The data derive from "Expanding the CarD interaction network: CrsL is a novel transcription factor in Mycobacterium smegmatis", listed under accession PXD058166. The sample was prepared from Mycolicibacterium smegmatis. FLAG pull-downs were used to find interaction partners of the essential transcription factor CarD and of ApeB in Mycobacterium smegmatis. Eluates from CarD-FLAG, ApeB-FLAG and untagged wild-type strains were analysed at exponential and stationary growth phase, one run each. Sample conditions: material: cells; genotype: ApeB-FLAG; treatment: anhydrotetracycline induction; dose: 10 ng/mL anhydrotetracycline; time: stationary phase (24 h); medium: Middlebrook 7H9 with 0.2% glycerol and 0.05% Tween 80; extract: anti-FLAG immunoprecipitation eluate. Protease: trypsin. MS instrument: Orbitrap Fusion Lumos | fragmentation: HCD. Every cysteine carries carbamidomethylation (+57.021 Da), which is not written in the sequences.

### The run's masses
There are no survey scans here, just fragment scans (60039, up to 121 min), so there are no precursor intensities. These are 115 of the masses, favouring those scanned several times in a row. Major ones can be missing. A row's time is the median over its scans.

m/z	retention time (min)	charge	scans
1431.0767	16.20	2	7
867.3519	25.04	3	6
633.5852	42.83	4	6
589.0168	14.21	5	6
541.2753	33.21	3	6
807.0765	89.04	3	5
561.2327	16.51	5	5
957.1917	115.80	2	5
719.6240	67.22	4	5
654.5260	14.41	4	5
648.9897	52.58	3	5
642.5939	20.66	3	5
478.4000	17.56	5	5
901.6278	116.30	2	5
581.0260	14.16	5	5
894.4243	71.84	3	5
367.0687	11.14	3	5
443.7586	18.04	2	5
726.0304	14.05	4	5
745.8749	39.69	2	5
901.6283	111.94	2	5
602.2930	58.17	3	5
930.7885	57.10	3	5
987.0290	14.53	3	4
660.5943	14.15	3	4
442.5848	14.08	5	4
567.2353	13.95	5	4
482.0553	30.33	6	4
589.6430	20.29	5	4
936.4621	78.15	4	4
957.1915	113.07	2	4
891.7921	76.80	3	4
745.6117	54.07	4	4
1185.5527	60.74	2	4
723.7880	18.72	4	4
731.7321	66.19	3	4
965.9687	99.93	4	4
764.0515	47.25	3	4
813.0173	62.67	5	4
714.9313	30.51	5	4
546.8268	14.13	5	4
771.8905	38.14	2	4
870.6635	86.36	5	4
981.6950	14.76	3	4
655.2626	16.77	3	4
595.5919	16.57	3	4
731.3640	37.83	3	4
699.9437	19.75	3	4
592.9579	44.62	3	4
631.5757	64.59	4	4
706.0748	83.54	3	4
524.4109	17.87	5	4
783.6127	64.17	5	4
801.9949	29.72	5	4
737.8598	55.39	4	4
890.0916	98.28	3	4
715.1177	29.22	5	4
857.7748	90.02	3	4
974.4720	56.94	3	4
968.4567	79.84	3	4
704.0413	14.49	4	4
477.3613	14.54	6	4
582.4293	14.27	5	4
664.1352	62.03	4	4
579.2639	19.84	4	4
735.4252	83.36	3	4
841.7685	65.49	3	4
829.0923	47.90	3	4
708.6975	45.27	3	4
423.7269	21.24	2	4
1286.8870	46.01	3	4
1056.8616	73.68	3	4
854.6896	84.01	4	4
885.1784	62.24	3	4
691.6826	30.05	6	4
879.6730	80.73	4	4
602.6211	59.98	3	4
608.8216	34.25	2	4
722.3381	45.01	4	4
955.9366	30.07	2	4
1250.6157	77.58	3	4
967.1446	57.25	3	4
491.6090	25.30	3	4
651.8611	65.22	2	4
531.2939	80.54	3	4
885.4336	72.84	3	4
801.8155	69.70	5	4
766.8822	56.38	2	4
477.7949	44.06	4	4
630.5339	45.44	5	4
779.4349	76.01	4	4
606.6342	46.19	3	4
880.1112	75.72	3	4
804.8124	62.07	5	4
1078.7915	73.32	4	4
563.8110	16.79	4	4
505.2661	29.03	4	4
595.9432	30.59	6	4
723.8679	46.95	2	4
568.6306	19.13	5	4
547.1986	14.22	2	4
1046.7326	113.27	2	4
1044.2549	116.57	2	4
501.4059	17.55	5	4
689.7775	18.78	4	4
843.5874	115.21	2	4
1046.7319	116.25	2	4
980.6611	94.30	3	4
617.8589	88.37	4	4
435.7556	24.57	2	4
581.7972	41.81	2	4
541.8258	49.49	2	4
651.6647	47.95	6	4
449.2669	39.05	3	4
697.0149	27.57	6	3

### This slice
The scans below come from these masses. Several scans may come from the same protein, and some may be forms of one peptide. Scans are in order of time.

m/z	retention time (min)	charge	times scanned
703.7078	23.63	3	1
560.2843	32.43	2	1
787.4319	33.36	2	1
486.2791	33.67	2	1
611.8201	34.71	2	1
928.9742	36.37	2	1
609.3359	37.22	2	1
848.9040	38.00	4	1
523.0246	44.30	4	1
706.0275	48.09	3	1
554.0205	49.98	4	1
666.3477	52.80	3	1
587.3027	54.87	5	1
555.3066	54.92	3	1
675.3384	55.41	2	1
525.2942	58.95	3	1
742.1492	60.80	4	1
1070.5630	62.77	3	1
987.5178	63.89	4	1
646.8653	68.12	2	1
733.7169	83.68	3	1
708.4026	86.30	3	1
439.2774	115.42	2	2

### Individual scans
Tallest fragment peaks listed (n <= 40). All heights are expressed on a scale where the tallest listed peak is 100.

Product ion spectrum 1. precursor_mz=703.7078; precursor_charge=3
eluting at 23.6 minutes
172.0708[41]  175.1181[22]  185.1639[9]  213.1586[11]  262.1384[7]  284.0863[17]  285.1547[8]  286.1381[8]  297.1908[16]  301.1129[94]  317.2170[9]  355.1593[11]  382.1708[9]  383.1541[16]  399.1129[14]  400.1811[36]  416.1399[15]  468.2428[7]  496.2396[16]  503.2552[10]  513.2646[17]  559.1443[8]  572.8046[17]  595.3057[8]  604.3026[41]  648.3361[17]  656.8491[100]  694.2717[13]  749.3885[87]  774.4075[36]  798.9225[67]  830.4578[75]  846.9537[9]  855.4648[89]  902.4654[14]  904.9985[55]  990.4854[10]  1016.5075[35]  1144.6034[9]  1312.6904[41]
Putative peptide: NGEVLVGQPAKNQAVTNVDR
Probability: 0.99
Source protein: Chaperone protein DnaK (dnaK, A0QQC8)
Peak annotations: 172.07 = b2; 175.12 = y1; 185.16 = internal VL-CO; 213.16 = internal VL; 284.09 = b3-NH3; 285.15 = internal VGQ; 286.14 = internal GEV; 297.19 = internal PAK; 301.11 = b3; 382.17 = b4-H2O; 383.15 = b4-NH3; 400.18 = b4; 496.24 = b5-NH3; 503.26 = y4; 513.26 = b5; 572.80 = y10++; 595.31 = b6-NH3; 604.30 = y5; 648.34 = y12-NH3++; 656.85 = y12++; 749.39 = y14++; 774.41 = y7; 798.92 = y15++; 846.95 = y16-NH3++; 855.46 = y16++; 902.47 = y8; 905.00 = y17++; 1016.51 = y9; 1144.60 = y10; 1312.69 = y12

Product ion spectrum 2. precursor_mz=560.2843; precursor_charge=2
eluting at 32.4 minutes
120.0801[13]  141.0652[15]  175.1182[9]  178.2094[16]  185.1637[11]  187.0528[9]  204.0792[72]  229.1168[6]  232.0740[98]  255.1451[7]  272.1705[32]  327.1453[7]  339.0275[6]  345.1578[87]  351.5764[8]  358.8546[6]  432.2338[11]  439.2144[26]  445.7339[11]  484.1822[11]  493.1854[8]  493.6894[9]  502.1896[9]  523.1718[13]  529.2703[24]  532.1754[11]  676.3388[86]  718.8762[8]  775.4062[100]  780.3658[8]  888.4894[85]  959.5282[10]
Putative peptide: CAIVFQEPR
Probability: 0.99
Source protein: ABC transporter ATP-binding protein (MSMEI_0536, I7FWK9)
Peak annotations: 120.08 = imm F; 175.12 = y1; 204.08 = a2; 232.07 = b2; 255.15 = y2-NH3; 272.17 = y2; 327.15 = b3-H2O; 345.16 = b3; 529.27 = y4; 676.34 = y5; 775.41 = y6; 888.49 = y7; 959.53 = y8

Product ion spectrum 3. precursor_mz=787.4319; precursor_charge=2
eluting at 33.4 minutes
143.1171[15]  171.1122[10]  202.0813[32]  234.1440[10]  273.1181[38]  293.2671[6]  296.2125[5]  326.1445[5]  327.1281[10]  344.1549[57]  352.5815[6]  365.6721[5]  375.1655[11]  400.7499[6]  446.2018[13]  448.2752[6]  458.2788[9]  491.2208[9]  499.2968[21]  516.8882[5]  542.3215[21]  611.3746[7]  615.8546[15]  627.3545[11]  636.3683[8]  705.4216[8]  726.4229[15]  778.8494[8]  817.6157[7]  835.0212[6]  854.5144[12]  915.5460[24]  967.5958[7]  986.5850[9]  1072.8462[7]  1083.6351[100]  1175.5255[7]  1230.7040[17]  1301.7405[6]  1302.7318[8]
Putative peptide: NSAAFPAPIEKTISK
Probability: 0.99
Peak annotations: 202.08 = b2; 234.14 = y2; 273.12 = b3; 326.14 = b4-H2O; 327.13 = b4-NH3; 344.15 = b4; 400.75 = y7-H2O++; 448.28 = y4; 458.28 = y8++; 491.22 = b5; 542.32 = y10++; 615.85 = y11++; 636.37 = internal PAPIEK; 915.55 = y8; 986.59 = y9; 1083.64 = y10; 1230.70 = y11; 1301.74 = y12

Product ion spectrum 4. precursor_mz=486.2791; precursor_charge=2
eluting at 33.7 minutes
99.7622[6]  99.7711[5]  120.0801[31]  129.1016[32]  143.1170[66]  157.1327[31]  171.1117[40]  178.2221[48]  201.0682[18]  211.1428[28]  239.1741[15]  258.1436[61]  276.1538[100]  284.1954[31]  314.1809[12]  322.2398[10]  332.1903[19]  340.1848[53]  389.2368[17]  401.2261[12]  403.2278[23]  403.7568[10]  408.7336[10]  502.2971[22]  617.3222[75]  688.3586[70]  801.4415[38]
Putative peptide: GLLADVAQGK
Probability: 0.99
Source protein: Phospho-2-dehydro-3-deoxyheptonate aldolase AroG (aroG, A0R033)
Peak annotations: 129.10 = y1-H2O; 143.12 = a2; 171.11 = b2; 284.20 = b3; 314.18 = y3-H2O; 332.19 = y3; 401.23 = y8++; 403.23 = y4; 502.30 = y5; 617.32 = y6; 688.36 = y7; 801.44 = y8

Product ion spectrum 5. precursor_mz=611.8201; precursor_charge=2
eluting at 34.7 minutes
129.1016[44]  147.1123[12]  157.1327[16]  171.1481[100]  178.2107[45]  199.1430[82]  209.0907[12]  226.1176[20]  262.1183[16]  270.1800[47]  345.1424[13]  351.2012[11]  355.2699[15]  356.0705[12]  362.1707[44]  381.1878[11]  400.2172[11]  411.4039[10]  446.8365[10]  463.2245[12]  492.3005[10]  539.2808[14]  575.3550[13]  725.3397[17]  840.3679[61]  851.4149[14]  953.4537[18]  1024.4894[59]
Putative peptide: VVAIDADTSFGK
Probability: 0.99
Source protein: CobQ/CobB/MinD/ParA nucleotide binding domain-containing protein (MSMEG_0053, A0QNI4)
Peak annotations: 129.10 = y1-H2O; 147.11 = y1; 171.15 = a2; 199.14 = b2; 270.18 = b3; 351.20 = y3; 539.28 = y5; 725.34 = y7; 840.37 = y8; 953.45 = y9; 1024.49 = y10

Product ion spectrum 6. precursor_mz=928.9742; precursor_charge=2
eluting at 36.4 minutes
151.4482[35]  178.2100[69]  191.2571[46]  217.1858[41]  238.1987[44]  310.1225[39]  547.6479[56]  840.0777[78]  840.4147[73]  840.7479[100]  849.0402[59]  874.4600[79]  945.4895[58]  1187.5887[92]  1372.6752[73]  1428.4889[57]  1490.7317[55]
Putative peptide: VLNASGQGGQAGEIASELR
Probability: 0.60
Source protein: LytR/CpsA/Psr regulator C-terminal domain-containing protein (MSMEI_2693, I7G7C8), if the peptide is right
Peak annotations: 874.46 = y8; 945.49 = y9; 1187.59 = y12; 1372.68 = y14

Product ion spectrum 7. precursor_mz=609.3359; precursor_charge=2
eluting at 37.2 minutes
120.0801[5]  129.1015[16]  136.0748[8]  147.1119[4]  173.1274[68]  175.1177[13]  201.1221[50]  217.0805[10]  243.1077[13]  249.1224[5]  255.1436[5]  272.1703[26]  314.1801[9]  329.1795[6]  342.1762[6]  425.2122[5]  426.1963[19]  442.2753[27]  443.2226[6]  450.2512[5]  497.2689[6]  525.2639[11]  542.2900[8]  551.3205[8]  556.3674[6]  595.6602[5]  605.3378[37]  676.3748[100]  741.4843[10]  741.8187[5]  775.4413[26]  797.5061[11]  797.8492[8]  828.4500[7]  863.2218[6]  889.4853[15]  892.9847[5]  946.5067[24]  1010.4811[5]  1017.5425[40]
Putative peptide: SLAGNVAYGLPR
Probability: 0.99
Source protein: ABC transporter ATP-binding protein (MSMEI_0536, I7FWK9)
Peak annotations: 136.07 = imm Y; 173.13 = a2; 175.12 = y1; 201.12 = b2; 243.11 = internal AGN; 255.14 = y2-NH3; 272.17 = y2; 329.18 = b4; 342.18 = internal AGNV; 425.21 = b5-H2O; 426.20 = b5-NH3; 442.28 = y4; 443.22 = b5; 525.26 = b6-NH3; 542.29 = b6; 605.34 = y5; 676.37 = y6; 775.44 = y7; 889.49 = y8; 1017.54 = y10

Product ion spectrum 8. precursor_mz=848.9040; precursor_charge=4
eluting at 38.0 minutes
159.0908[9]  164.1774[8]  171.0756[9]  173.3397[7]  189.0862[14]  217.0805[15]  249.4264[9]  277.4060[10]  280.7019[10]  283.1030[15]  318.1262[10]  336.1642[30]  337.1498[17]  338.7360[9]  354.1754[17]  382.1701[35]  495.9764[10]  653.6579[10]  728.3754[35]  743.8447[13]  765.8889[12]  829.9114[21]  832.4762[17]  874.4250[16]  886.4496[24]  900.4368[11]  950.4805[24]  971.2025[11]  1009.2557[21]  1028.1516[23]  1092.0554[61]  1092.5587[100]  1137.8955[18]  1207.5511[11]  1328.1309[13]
Putative peptide: SETFTTADDNQPSVQIQVYQGEREIASHNK
Probability: 0.90
Source protein: Chaperone protein DnaK (dnaK, A0QQC8)
Peak annotations: 189.09 = a2; 217.08 = b2; 318.13 = b3; 728.38 = y19+++; 765.89 = y13++; 829.91 = y14++; 886.45 = y15++; 950.48 = y16++; 1092.06 = y19++; 1092.56 = y19++ 13C; 1328.13 = y23++

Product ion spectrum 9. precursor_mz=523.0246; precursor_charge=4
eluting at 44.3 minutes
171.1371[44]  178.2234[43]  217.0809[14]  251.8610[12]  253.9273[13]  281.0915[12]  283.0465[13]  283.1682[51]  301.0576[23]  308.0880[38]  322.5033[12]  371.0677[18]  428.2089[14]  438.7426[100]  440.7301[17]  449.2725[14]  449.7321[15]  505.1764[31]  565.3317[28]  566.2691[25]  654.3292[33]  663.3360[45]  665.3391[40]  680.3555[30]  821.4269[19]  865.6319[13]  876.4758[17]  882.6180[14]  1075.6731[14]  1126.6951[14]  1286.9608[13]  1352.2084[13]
Putative peptide: HWLEVVGLQEFADHRPR
Probability: 0.90
Source protein: ABC transporter ATP-binding protein (MSMEI_0536, I7FWK9)
Peak annotations: 283.17 = y4++; 428.21 = internal GLQE; 440.73 = y7-H2O++; 449.73 = y7++; 565.33 = y4; 566.27 = b4; 654.33 = y11-H2O++; 663.34 = y11++; 665.34 = b5; 680.36 = y5; 821.43 = b7

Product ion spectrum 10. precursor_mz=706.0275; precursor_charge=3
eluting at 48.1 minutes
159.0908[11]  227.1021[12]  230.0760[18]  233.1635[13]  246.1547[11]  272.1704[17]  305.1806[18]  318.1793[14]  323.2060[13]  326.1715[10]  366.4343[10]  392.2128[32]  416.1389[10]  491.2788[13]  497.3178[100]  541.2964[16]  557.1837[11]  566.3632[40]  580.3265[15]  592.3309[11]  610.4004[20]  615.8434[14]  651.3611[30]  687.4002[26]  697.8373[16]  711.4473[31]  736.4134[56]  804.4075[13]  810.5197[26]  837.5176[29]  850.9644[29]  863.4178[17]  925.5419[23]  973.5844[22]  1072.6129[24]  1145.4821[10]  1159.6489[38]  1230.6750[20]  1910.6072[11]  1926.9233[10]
Putative peptide: ADNDGTAGLAASFDVTIPKPR
Probability: 0.99
Source protein: ABC transporter ATP-binding protein (MSMEI_0536, I7FWK9)
Peak annotations: 230.08 = internal DN; 272.17 = y2; 323.21 = internal PKP; 416.14 = b4; 497.32 = y4; 557.18 = b6-NH3; 580.33 = y10++; 610.40 = y5; 615.84 = y11++; 651.36 = y12++; 711.45 = y6; 736.41 = y14++; 810.52 = y7; 850.96 = y17++; 925.54 = y8; 1072.61 = y9; 1159.65 = y10; 1230.68 = y11

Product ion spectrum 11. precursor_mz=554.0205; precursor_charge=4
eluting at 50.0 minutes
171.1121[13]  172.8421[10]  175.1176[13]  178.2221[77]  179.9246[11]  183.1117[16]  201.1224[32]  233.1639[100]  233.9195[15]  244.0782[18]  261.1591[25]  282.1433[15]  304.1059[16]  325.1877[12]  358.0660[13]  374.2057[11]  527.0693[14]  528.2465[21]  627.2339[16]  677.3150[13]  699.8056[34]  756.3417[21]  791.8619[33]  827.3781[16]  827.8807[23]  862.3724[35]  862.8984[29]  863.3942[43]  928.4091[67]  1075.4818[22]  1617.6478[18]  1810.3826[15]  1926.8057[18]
Putative peptide: FLEVAAALADHFPTSDDHTR
Probability: 0.99
Source protein: CobQ/CobB/MinD/ParA nucleotide binding domain-containing protein (MSMEG_0053, A0QNI4)
Peak annotations: 171.11 = internal VA; 175.12 = y1; 233.16 = a2; 261.16 = b2; 528.25 = y4; 699.81 = y12++; 756.34 = y13++; 791.86 = y14++; 827.38 = y15++; 827.88 = y15++ 13C; 862.90 = y16++; 863.39 = y16++ 13C; 928.41 = y8; 1075.48 = y9

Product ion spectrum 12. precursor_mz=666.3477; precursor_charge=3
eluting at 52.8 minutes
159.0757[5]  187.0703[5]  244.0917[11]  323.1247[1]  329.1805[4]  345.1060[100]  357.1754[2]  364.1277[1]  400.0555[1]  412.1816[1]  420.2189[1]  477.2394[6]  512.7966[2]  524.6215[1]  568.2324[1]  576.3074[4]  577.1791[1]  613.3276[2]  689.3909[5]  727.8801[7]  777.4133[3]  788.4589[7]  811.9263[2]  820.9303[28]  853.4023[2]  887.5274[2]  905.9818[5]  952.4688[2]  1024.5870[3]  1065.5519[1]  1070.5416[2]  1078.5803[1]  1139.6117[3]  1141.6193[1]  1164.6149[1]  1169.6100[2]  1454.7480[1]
Putative peptide: DAGISVSDIDHVVLVGGSTR
Probability: 0.99
Source protein: Chaperone protein DnaK (dnaK, A0QQC8)
Peak annotations: 159.08 = a2; 187.07 = b2; 244.09 = b3; 329.18 = a4; 357.18 = b4; 420.22 = y4; 477.24 = y5; 512.80 = y10++; 576.31 = y6; 689.39 = y7; 727.88 = y14++; 777.41 = y15++; 788.46 = y8; 811.93 = y16-H2O++; 820.93 = y16++; 887.53 = y9; 905.98 = y18++; 1024.59 = y10; 1139.61 = y11; 1454.75 = y14

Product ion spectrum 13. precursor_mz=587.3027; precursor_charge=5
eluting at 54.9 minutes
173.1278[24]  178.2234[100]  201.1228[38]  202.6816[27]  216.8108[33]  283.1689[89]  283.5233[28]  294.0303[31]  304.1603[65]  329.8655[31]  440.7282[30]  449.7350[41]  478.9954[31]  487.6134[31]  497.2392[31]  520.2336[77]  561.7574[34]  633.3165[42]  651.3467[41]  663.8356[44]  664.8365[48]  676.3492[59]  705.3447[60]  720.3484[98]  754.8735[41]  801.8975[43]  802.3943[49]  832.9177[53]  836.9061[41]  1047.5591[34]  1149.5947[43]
Putative peptide: TEGAETVRHWLEVVGLQEFADHRPR
Probability: 0.80
Source protein: ABC transporter ATP-binding protein (MSMEI_0536, I7FWK9), if the peptide is right
Peak annotations: 283.17 = y4++; 440.73 = y7-H2O++; 449.74 = y7++; 651.35 = y16+++; 705.34 = b12++; 754.87 = b13++; 832.92 = b15++

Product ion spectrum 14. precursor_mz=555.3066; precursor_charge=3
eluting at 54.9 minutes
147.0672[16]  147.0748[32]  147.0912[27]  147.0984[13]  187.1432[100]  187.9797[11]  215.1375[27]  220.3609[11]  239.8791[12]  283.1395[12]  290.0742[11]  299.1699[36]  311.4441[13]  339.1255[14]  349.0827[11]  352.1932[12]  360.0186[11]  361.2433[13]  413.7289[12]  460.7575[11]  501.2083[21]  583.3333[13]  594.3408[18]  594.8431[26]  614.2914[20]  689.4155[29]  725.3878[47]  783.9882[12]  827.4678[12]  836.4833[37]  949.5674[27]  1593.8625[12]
Putative peptide: TLFDTHIFGTVATIK
Probability: 0.90
Source protein: Short chain dehydrogenase (MSMEG_2026, A0QU00)
Peak annotations: 187.14 = a2; 215.14 = b2; 361.24 = y3; 501.21 = internal FDTH; 594.34 = y11++; 594.84 = y11++ 13C; 689.42 = y7; 725.39 = y13++; 836.48 = y8; 949.57 = y9

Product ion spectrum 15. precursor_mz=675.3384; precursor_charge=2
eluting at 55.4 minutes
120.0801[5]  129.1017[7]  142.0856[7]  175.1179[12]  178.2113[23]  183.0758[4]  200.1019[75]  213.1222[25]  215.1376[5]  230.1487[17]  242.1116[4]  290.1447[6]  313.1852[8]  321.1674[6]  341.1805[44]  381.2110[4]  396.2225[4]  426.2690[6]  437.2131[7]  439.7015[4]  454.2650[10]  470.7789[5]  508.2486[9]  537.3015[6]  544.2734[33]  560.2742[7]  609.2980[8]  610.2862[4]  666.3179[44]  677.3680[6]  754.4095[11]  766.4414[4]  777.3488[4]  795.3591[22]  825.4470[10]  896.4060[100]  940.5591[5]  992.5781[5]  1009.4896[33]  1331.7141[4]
Putative peptide: (+42.01)-VAQITEGTAFDR
Probability: 0.99
Source protein: LytR/CpsA/Psr regulator C-terminal domain-containing protein (MSMEI_2693, I7G7C8)
Peak annotations: 120.08 = imm F; 142.09 = b1; 175.12 = y1; 200.10 = internal AQ; 213.12 = b2; 215.14 = internal IT; 290.14 = y2; 313.19 = a3; 341.18 = b3; 426.27 = a4; 437.21 = y3; 439.70 = y8-H2O++; 454.27 = b4; 508.25 = y4; 537.30 = b5-H2O; 560.27 = y10-H2O++; 609.30 = y5; 666.32 = y6; 777.35 = y7-H2O; 795.36 = y7; 896.41 = y8; 1009.49 = y9

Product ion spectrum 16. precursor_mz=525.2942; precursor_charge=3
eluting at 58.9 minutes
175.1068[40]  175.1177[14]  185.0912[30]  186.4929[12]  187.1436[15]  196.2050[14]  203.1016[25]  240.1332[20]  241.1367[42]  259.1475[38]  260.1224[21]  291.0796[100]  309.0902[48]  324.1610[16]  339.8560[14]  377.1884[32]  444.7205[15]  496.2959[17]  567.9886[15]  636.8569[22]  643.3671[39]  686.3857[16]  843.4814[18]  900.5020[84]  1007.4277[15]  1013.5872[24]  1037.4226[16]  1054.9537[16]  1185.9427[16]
Putative peptide: TTVSATIGSIFAHLR
Probability: 0.99
Source protein: CobQ/CobB/MinD/ParA nucleotide binding domain-containing protein (MSMEG_0053, A0QNI4)
Peak annotations: 175.11 = a2; 175.12 = y1; 185.09 = b2-H2O; 203.10 = b2; 260.12 = internal SAT; 496.30 = y4; 636.86 = y12++; 643.37 = y5; 686.39 = y13++; 843.48 = y7; 900.50 = y8; 1013.59 = y9

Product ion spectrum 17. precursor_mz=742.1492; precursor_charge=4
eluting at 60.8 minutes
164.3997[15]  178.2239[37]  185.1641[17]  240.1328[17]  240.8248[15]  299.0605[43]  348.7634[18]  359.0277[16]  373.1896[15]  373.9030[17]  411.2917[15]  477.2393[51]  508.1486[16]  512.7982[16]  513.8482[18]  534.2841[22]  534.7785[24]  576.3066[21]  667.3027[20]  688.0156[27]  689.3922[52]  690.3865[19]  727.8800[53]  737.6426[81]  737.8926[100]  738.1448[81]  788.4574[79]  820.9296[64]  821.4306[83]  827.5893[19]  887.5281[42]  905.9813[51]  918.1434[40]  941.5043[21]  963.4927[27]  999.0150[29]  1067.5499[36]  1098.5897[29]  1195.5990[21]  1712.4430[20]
Compared with scan 12, this peptide measures about 968.55 Da heavier. The peaks in common include that scan's y6, y7, y8, y9, y10++, y14++, y16++ and y18++.
Putative peptide: QPFQQVIKDAGISVSDIDHVVLVGGSTR
Probability: 0.90
Source protein: Chaperone protein DnaK (dnaK, A0QQC8)
Peak annotations: 373.19 = b3; 411.29 = internal VVLV; 477.24 = y5; 512.80 = y10++; 576.31 = y6; 689.39 = y7; 727.88 = y14++; 737.64 = prec-H2O++++; 737.89 = prec-NH3++++; 738.14 = prec-NH3++++ 13C; 788.46 = y8; 820.93 = y16++; 821.43 = y16++ 13C; 887.53 = y9; 905.98 = y18++; 941.50 = y19++; 999.02 = y20++; 1067.55 = b9-NH3; 1195.60 = b11-NH3

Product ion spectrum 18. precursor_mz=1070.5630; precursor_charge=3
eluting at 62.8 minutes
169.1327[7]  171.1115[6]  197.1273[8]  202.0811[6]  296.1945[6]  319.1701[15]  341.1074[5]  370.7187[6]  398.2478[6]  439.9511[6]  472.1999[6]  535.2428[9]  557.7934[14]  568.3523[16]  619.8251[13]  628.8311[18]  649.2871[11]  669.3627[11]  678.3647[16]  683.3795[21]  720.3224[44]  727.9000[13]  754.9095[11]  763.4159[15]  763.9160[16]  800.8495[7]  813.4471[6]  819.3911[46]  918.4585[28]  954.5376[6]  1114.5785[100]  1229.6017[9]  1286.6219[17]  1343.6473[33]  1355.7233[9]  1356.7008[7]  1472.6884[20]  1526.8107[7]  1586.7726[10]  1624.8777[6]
Putative peptide: ARAVGIDLGTTNSVVAVLEGGDPVVVANSEGSR
Probability: 0.99
Source protein: Chaperone protein DnaK (dnaK, A0QQC8)
Peak annotations: 169.13 = internal PV-CO; 171.11 = internal AV; 197.13 = internal PV; 202.08 = internal NS; 296.19 = internal PVV; 319.17 = y3; 398.25 = b4; 535.24 = y5; 557.79 = y11++; 568.35 = b6; 619.83 = b13-H2O++; 628.83 = b13++; 649.29 = y6; 669.36 = b14-H2O++; 678.36 = b14++; 683.38 = b7; 720.32 = y7; 727.90 = b15++; 754.91 = b16-NH3++; 763.42 = b16++; 763.92 = b16++ 13C; 819.39 = y8; 918.46 = y9; 954.54 = b10; 1114.58 = y11; 1229.60 = y12; 1286.62 = y13; 1343.65 = y14; 1355.72 = b14; 1472.69 = y15; 1624.88 = b17

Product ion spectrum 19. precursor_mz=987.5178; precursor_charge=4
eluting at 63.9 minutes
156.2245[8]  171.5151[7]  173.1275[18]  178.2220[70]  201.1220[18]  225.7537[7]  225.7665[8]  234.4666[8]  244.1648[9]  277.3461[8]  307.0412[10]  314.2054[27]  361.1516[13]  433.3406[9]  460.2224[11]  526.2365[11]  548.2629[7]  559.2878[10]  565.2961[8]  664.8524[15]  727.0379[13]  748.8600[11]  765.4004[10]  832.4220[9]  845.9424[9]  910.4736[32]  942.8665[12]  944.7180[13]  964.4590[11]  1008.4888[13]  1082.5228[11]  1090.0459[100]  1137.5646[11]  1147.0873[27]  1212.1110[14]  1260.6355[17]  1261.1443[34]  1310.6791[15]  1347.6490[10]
Putative peptide: SILLNQFAGQGQAVVEIPFDGHLRPGGVVDIQEMSPK
Probability: 0.60
Source protein: CobQ/CobB/MinD/ParA nucleotide binding domain-containing protein (MSMEG_0053, A0QNI4), if the peptide is right
Peak annotations: 173.13 = a2; 201.12 = b2; 244.16 = y2; 314.21 = b3; 727.04 = y20+++; 832.42 = y7; 910.47 = y17++; 1090.05 = y20++; 1260.64 = y23++; 1261.14 = y23++ 13C; 1310.68 = b13-H2O

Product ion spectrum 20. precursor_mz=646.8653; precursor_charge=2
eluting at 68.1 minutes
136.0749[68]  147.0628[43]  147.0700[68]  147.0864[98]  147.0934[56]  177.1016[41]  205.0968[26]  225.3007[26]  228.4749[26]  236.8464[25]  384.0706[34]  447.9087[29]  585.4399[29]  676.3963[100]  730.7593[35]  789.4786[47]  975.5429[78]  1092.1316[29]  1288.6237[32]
Putative peptide: GFIDAISTLVTR
Probability: 0.90
Source protein: 5'-3' exonuclease (MSMEG_3883, A0QZ36)
Peak annotations: 177.10 = a2; 205.10 = b2; 676.40 = y6; 789.48 = y7; 975.54 = y9

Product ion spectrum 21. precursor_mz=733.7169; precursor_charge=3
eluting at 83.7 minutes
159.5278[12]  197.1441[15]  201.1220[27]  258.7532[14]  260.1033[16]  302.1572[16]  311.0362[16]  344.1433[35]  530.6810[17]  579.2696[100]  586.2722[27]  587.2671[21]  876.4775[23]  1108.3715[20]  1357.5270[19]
Putative peptide: DIDLEIEPGEVIALLGSSGSGK
Probability: 0.60
Source protein: ABC transporter ATP-binding protein (MSMEI_0536, I7FWK9), if the peptide is right
Peak annotations: 201.12 = a2; 344.14 = b3; 579.27 = y7; 586.27 = b5; 876.48 = y10

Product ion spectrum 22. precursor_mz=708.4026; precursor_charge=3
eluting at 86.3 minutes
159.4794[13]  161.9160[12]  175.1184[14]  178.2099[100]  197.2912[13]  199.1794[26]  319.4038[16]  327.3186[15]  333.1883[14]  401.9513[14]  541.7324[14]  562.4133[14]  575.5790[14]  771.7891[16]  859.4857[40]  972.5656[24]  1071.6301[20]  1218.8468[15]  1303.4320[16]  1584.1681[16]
Putative peptide: no confident match

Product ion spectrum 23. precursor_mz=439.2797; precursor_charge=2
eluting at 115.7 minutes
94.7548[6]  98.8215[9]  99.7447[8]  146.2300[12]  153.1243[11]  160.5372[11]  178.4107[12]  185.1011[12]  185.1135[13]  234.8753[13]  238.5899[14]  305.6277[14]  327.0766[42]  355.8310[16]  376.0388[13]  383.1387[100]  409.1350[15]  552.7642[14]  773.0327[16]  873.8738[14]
Putative peptide: unknown

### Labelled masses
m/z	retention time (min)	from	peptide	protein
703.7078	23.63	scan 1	NGEVLVGQPAKNQAVTNVDR	dnaK
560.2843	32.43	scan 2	CAIVFQEPR	ABC transporter ATP-binding protein (I7FWK9)
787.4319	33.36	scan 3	NSAAFPAPIEKTISK	-
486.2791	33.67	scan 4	GLLADVAQGK	aroG
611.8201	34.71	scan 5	VVAIDADTSFGK	CobQ/CobB/MinD/ParA nucleotide binding domain-containing protein (A0QNI4)
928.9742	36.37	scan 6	VLNASGQGGQAGEIASELR (uncertain)	LytR/CpsA/Psr regulator C-terminal domain-containing protein (I7G7C8), if the peptide is right
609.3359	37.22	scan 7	SLAGNVAYGLPR	ABC transporter ATP-binding protein (I7FWK9)
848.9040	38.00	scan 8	SETFTTADDNQPSVQIQVYQGEREIASHNK	dnaK
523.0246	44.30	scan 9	HWLEVVGLQEFADHRPR	ABC transporter ATP-binding protein (I7FWK9)
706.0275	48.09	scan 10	ADNDGTAGLAASFDVTIPKPR	ABC transporter ATP-binding protein (I7FWK9)
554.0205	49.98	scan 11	FLEVAAALADHFPTSDDHTR	CobQ/CobB/MinD/ParA nucleotide binding domain-containing protein (A0QNI4)
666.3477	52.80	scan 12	DAGISVSDIDHVVLVGGSTR	dnaK
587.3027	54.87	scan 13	TEGAETVRHWLEVVGLQEFADHRPR (uncertain)	ABC transporter ATP-binding protein (I7FWK9), if the peptide is right
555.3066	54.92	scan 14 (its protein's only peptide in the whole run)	TLFDTHIFGTVATIK	Short chain dehydrogenase (A0QU00) (rests on one peptide)
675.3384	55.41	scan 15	(+42.01)-VAQITEGTAFDR	LytR/CpsA/Psr regulator C-terminal domain-containing protein (I7G7C8)
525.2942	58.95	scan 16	TTVSATIGSIFAHLR	CobQ/CobB/MinD/ParA nucleotide binding domain-containing protein (A0QNI4)
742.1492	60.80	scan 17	QPFQQVIKDAGISVSDIDHVVLVGGSTR	dnaK
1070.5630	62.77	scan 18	ARAVGIDLGTTNSVVAVLEGGDPVVVANSEGSR	dnaK
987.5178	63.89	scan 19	SILLNQFAGQGQAVVEIPFDGHLRPGGVVDIQEMSPK (uncertain)	CobQ/CobB/MinD/ParA nucleotide binding domain-containing protein (A0QNI4), if the peptide is right
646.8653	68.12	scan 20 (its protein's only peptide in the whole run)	GFIDAISTLVTR	5'-3' exonuclease (A0QZ36) (rests on one peptide)
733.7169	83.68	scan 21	DIDLEIEPGEVIALLGSSGSGK (uncertain)	ABC transporter ATP-binding protein (I7FWK9), if the peptide is right
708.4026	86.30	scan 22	unknown	-
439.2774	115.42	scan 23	unknown	-

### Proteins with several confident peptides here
- Scans 1, 8, 12, 17 and 18: 5 peptides of Chaperone protein DnaK (dnaK, A0QQC8). These scans cover residues 2-34, 45-64, 291-318 and 397-426 of its 622 residues.
- Scans 2, 7, 9 and 10: 4 peptides of ABC transporter ATP-binding protein (MSMEI_0536, I7FWK9). These scans cover residues 81-89, 95-106, 119-135 and 212-232 of its 260 residues. Scans 13 and 21 may belong here too.
- Scans 5, 11 and 16: 3 peptides of CobQ/CobB/MinD/ParA nucleotide binding domain-containing protein (MSMEG_0053, A0QNI4). These scans cover residues 223-237, 242-253 and 440-459 of its 462 residues. Scan 19 may belong here too.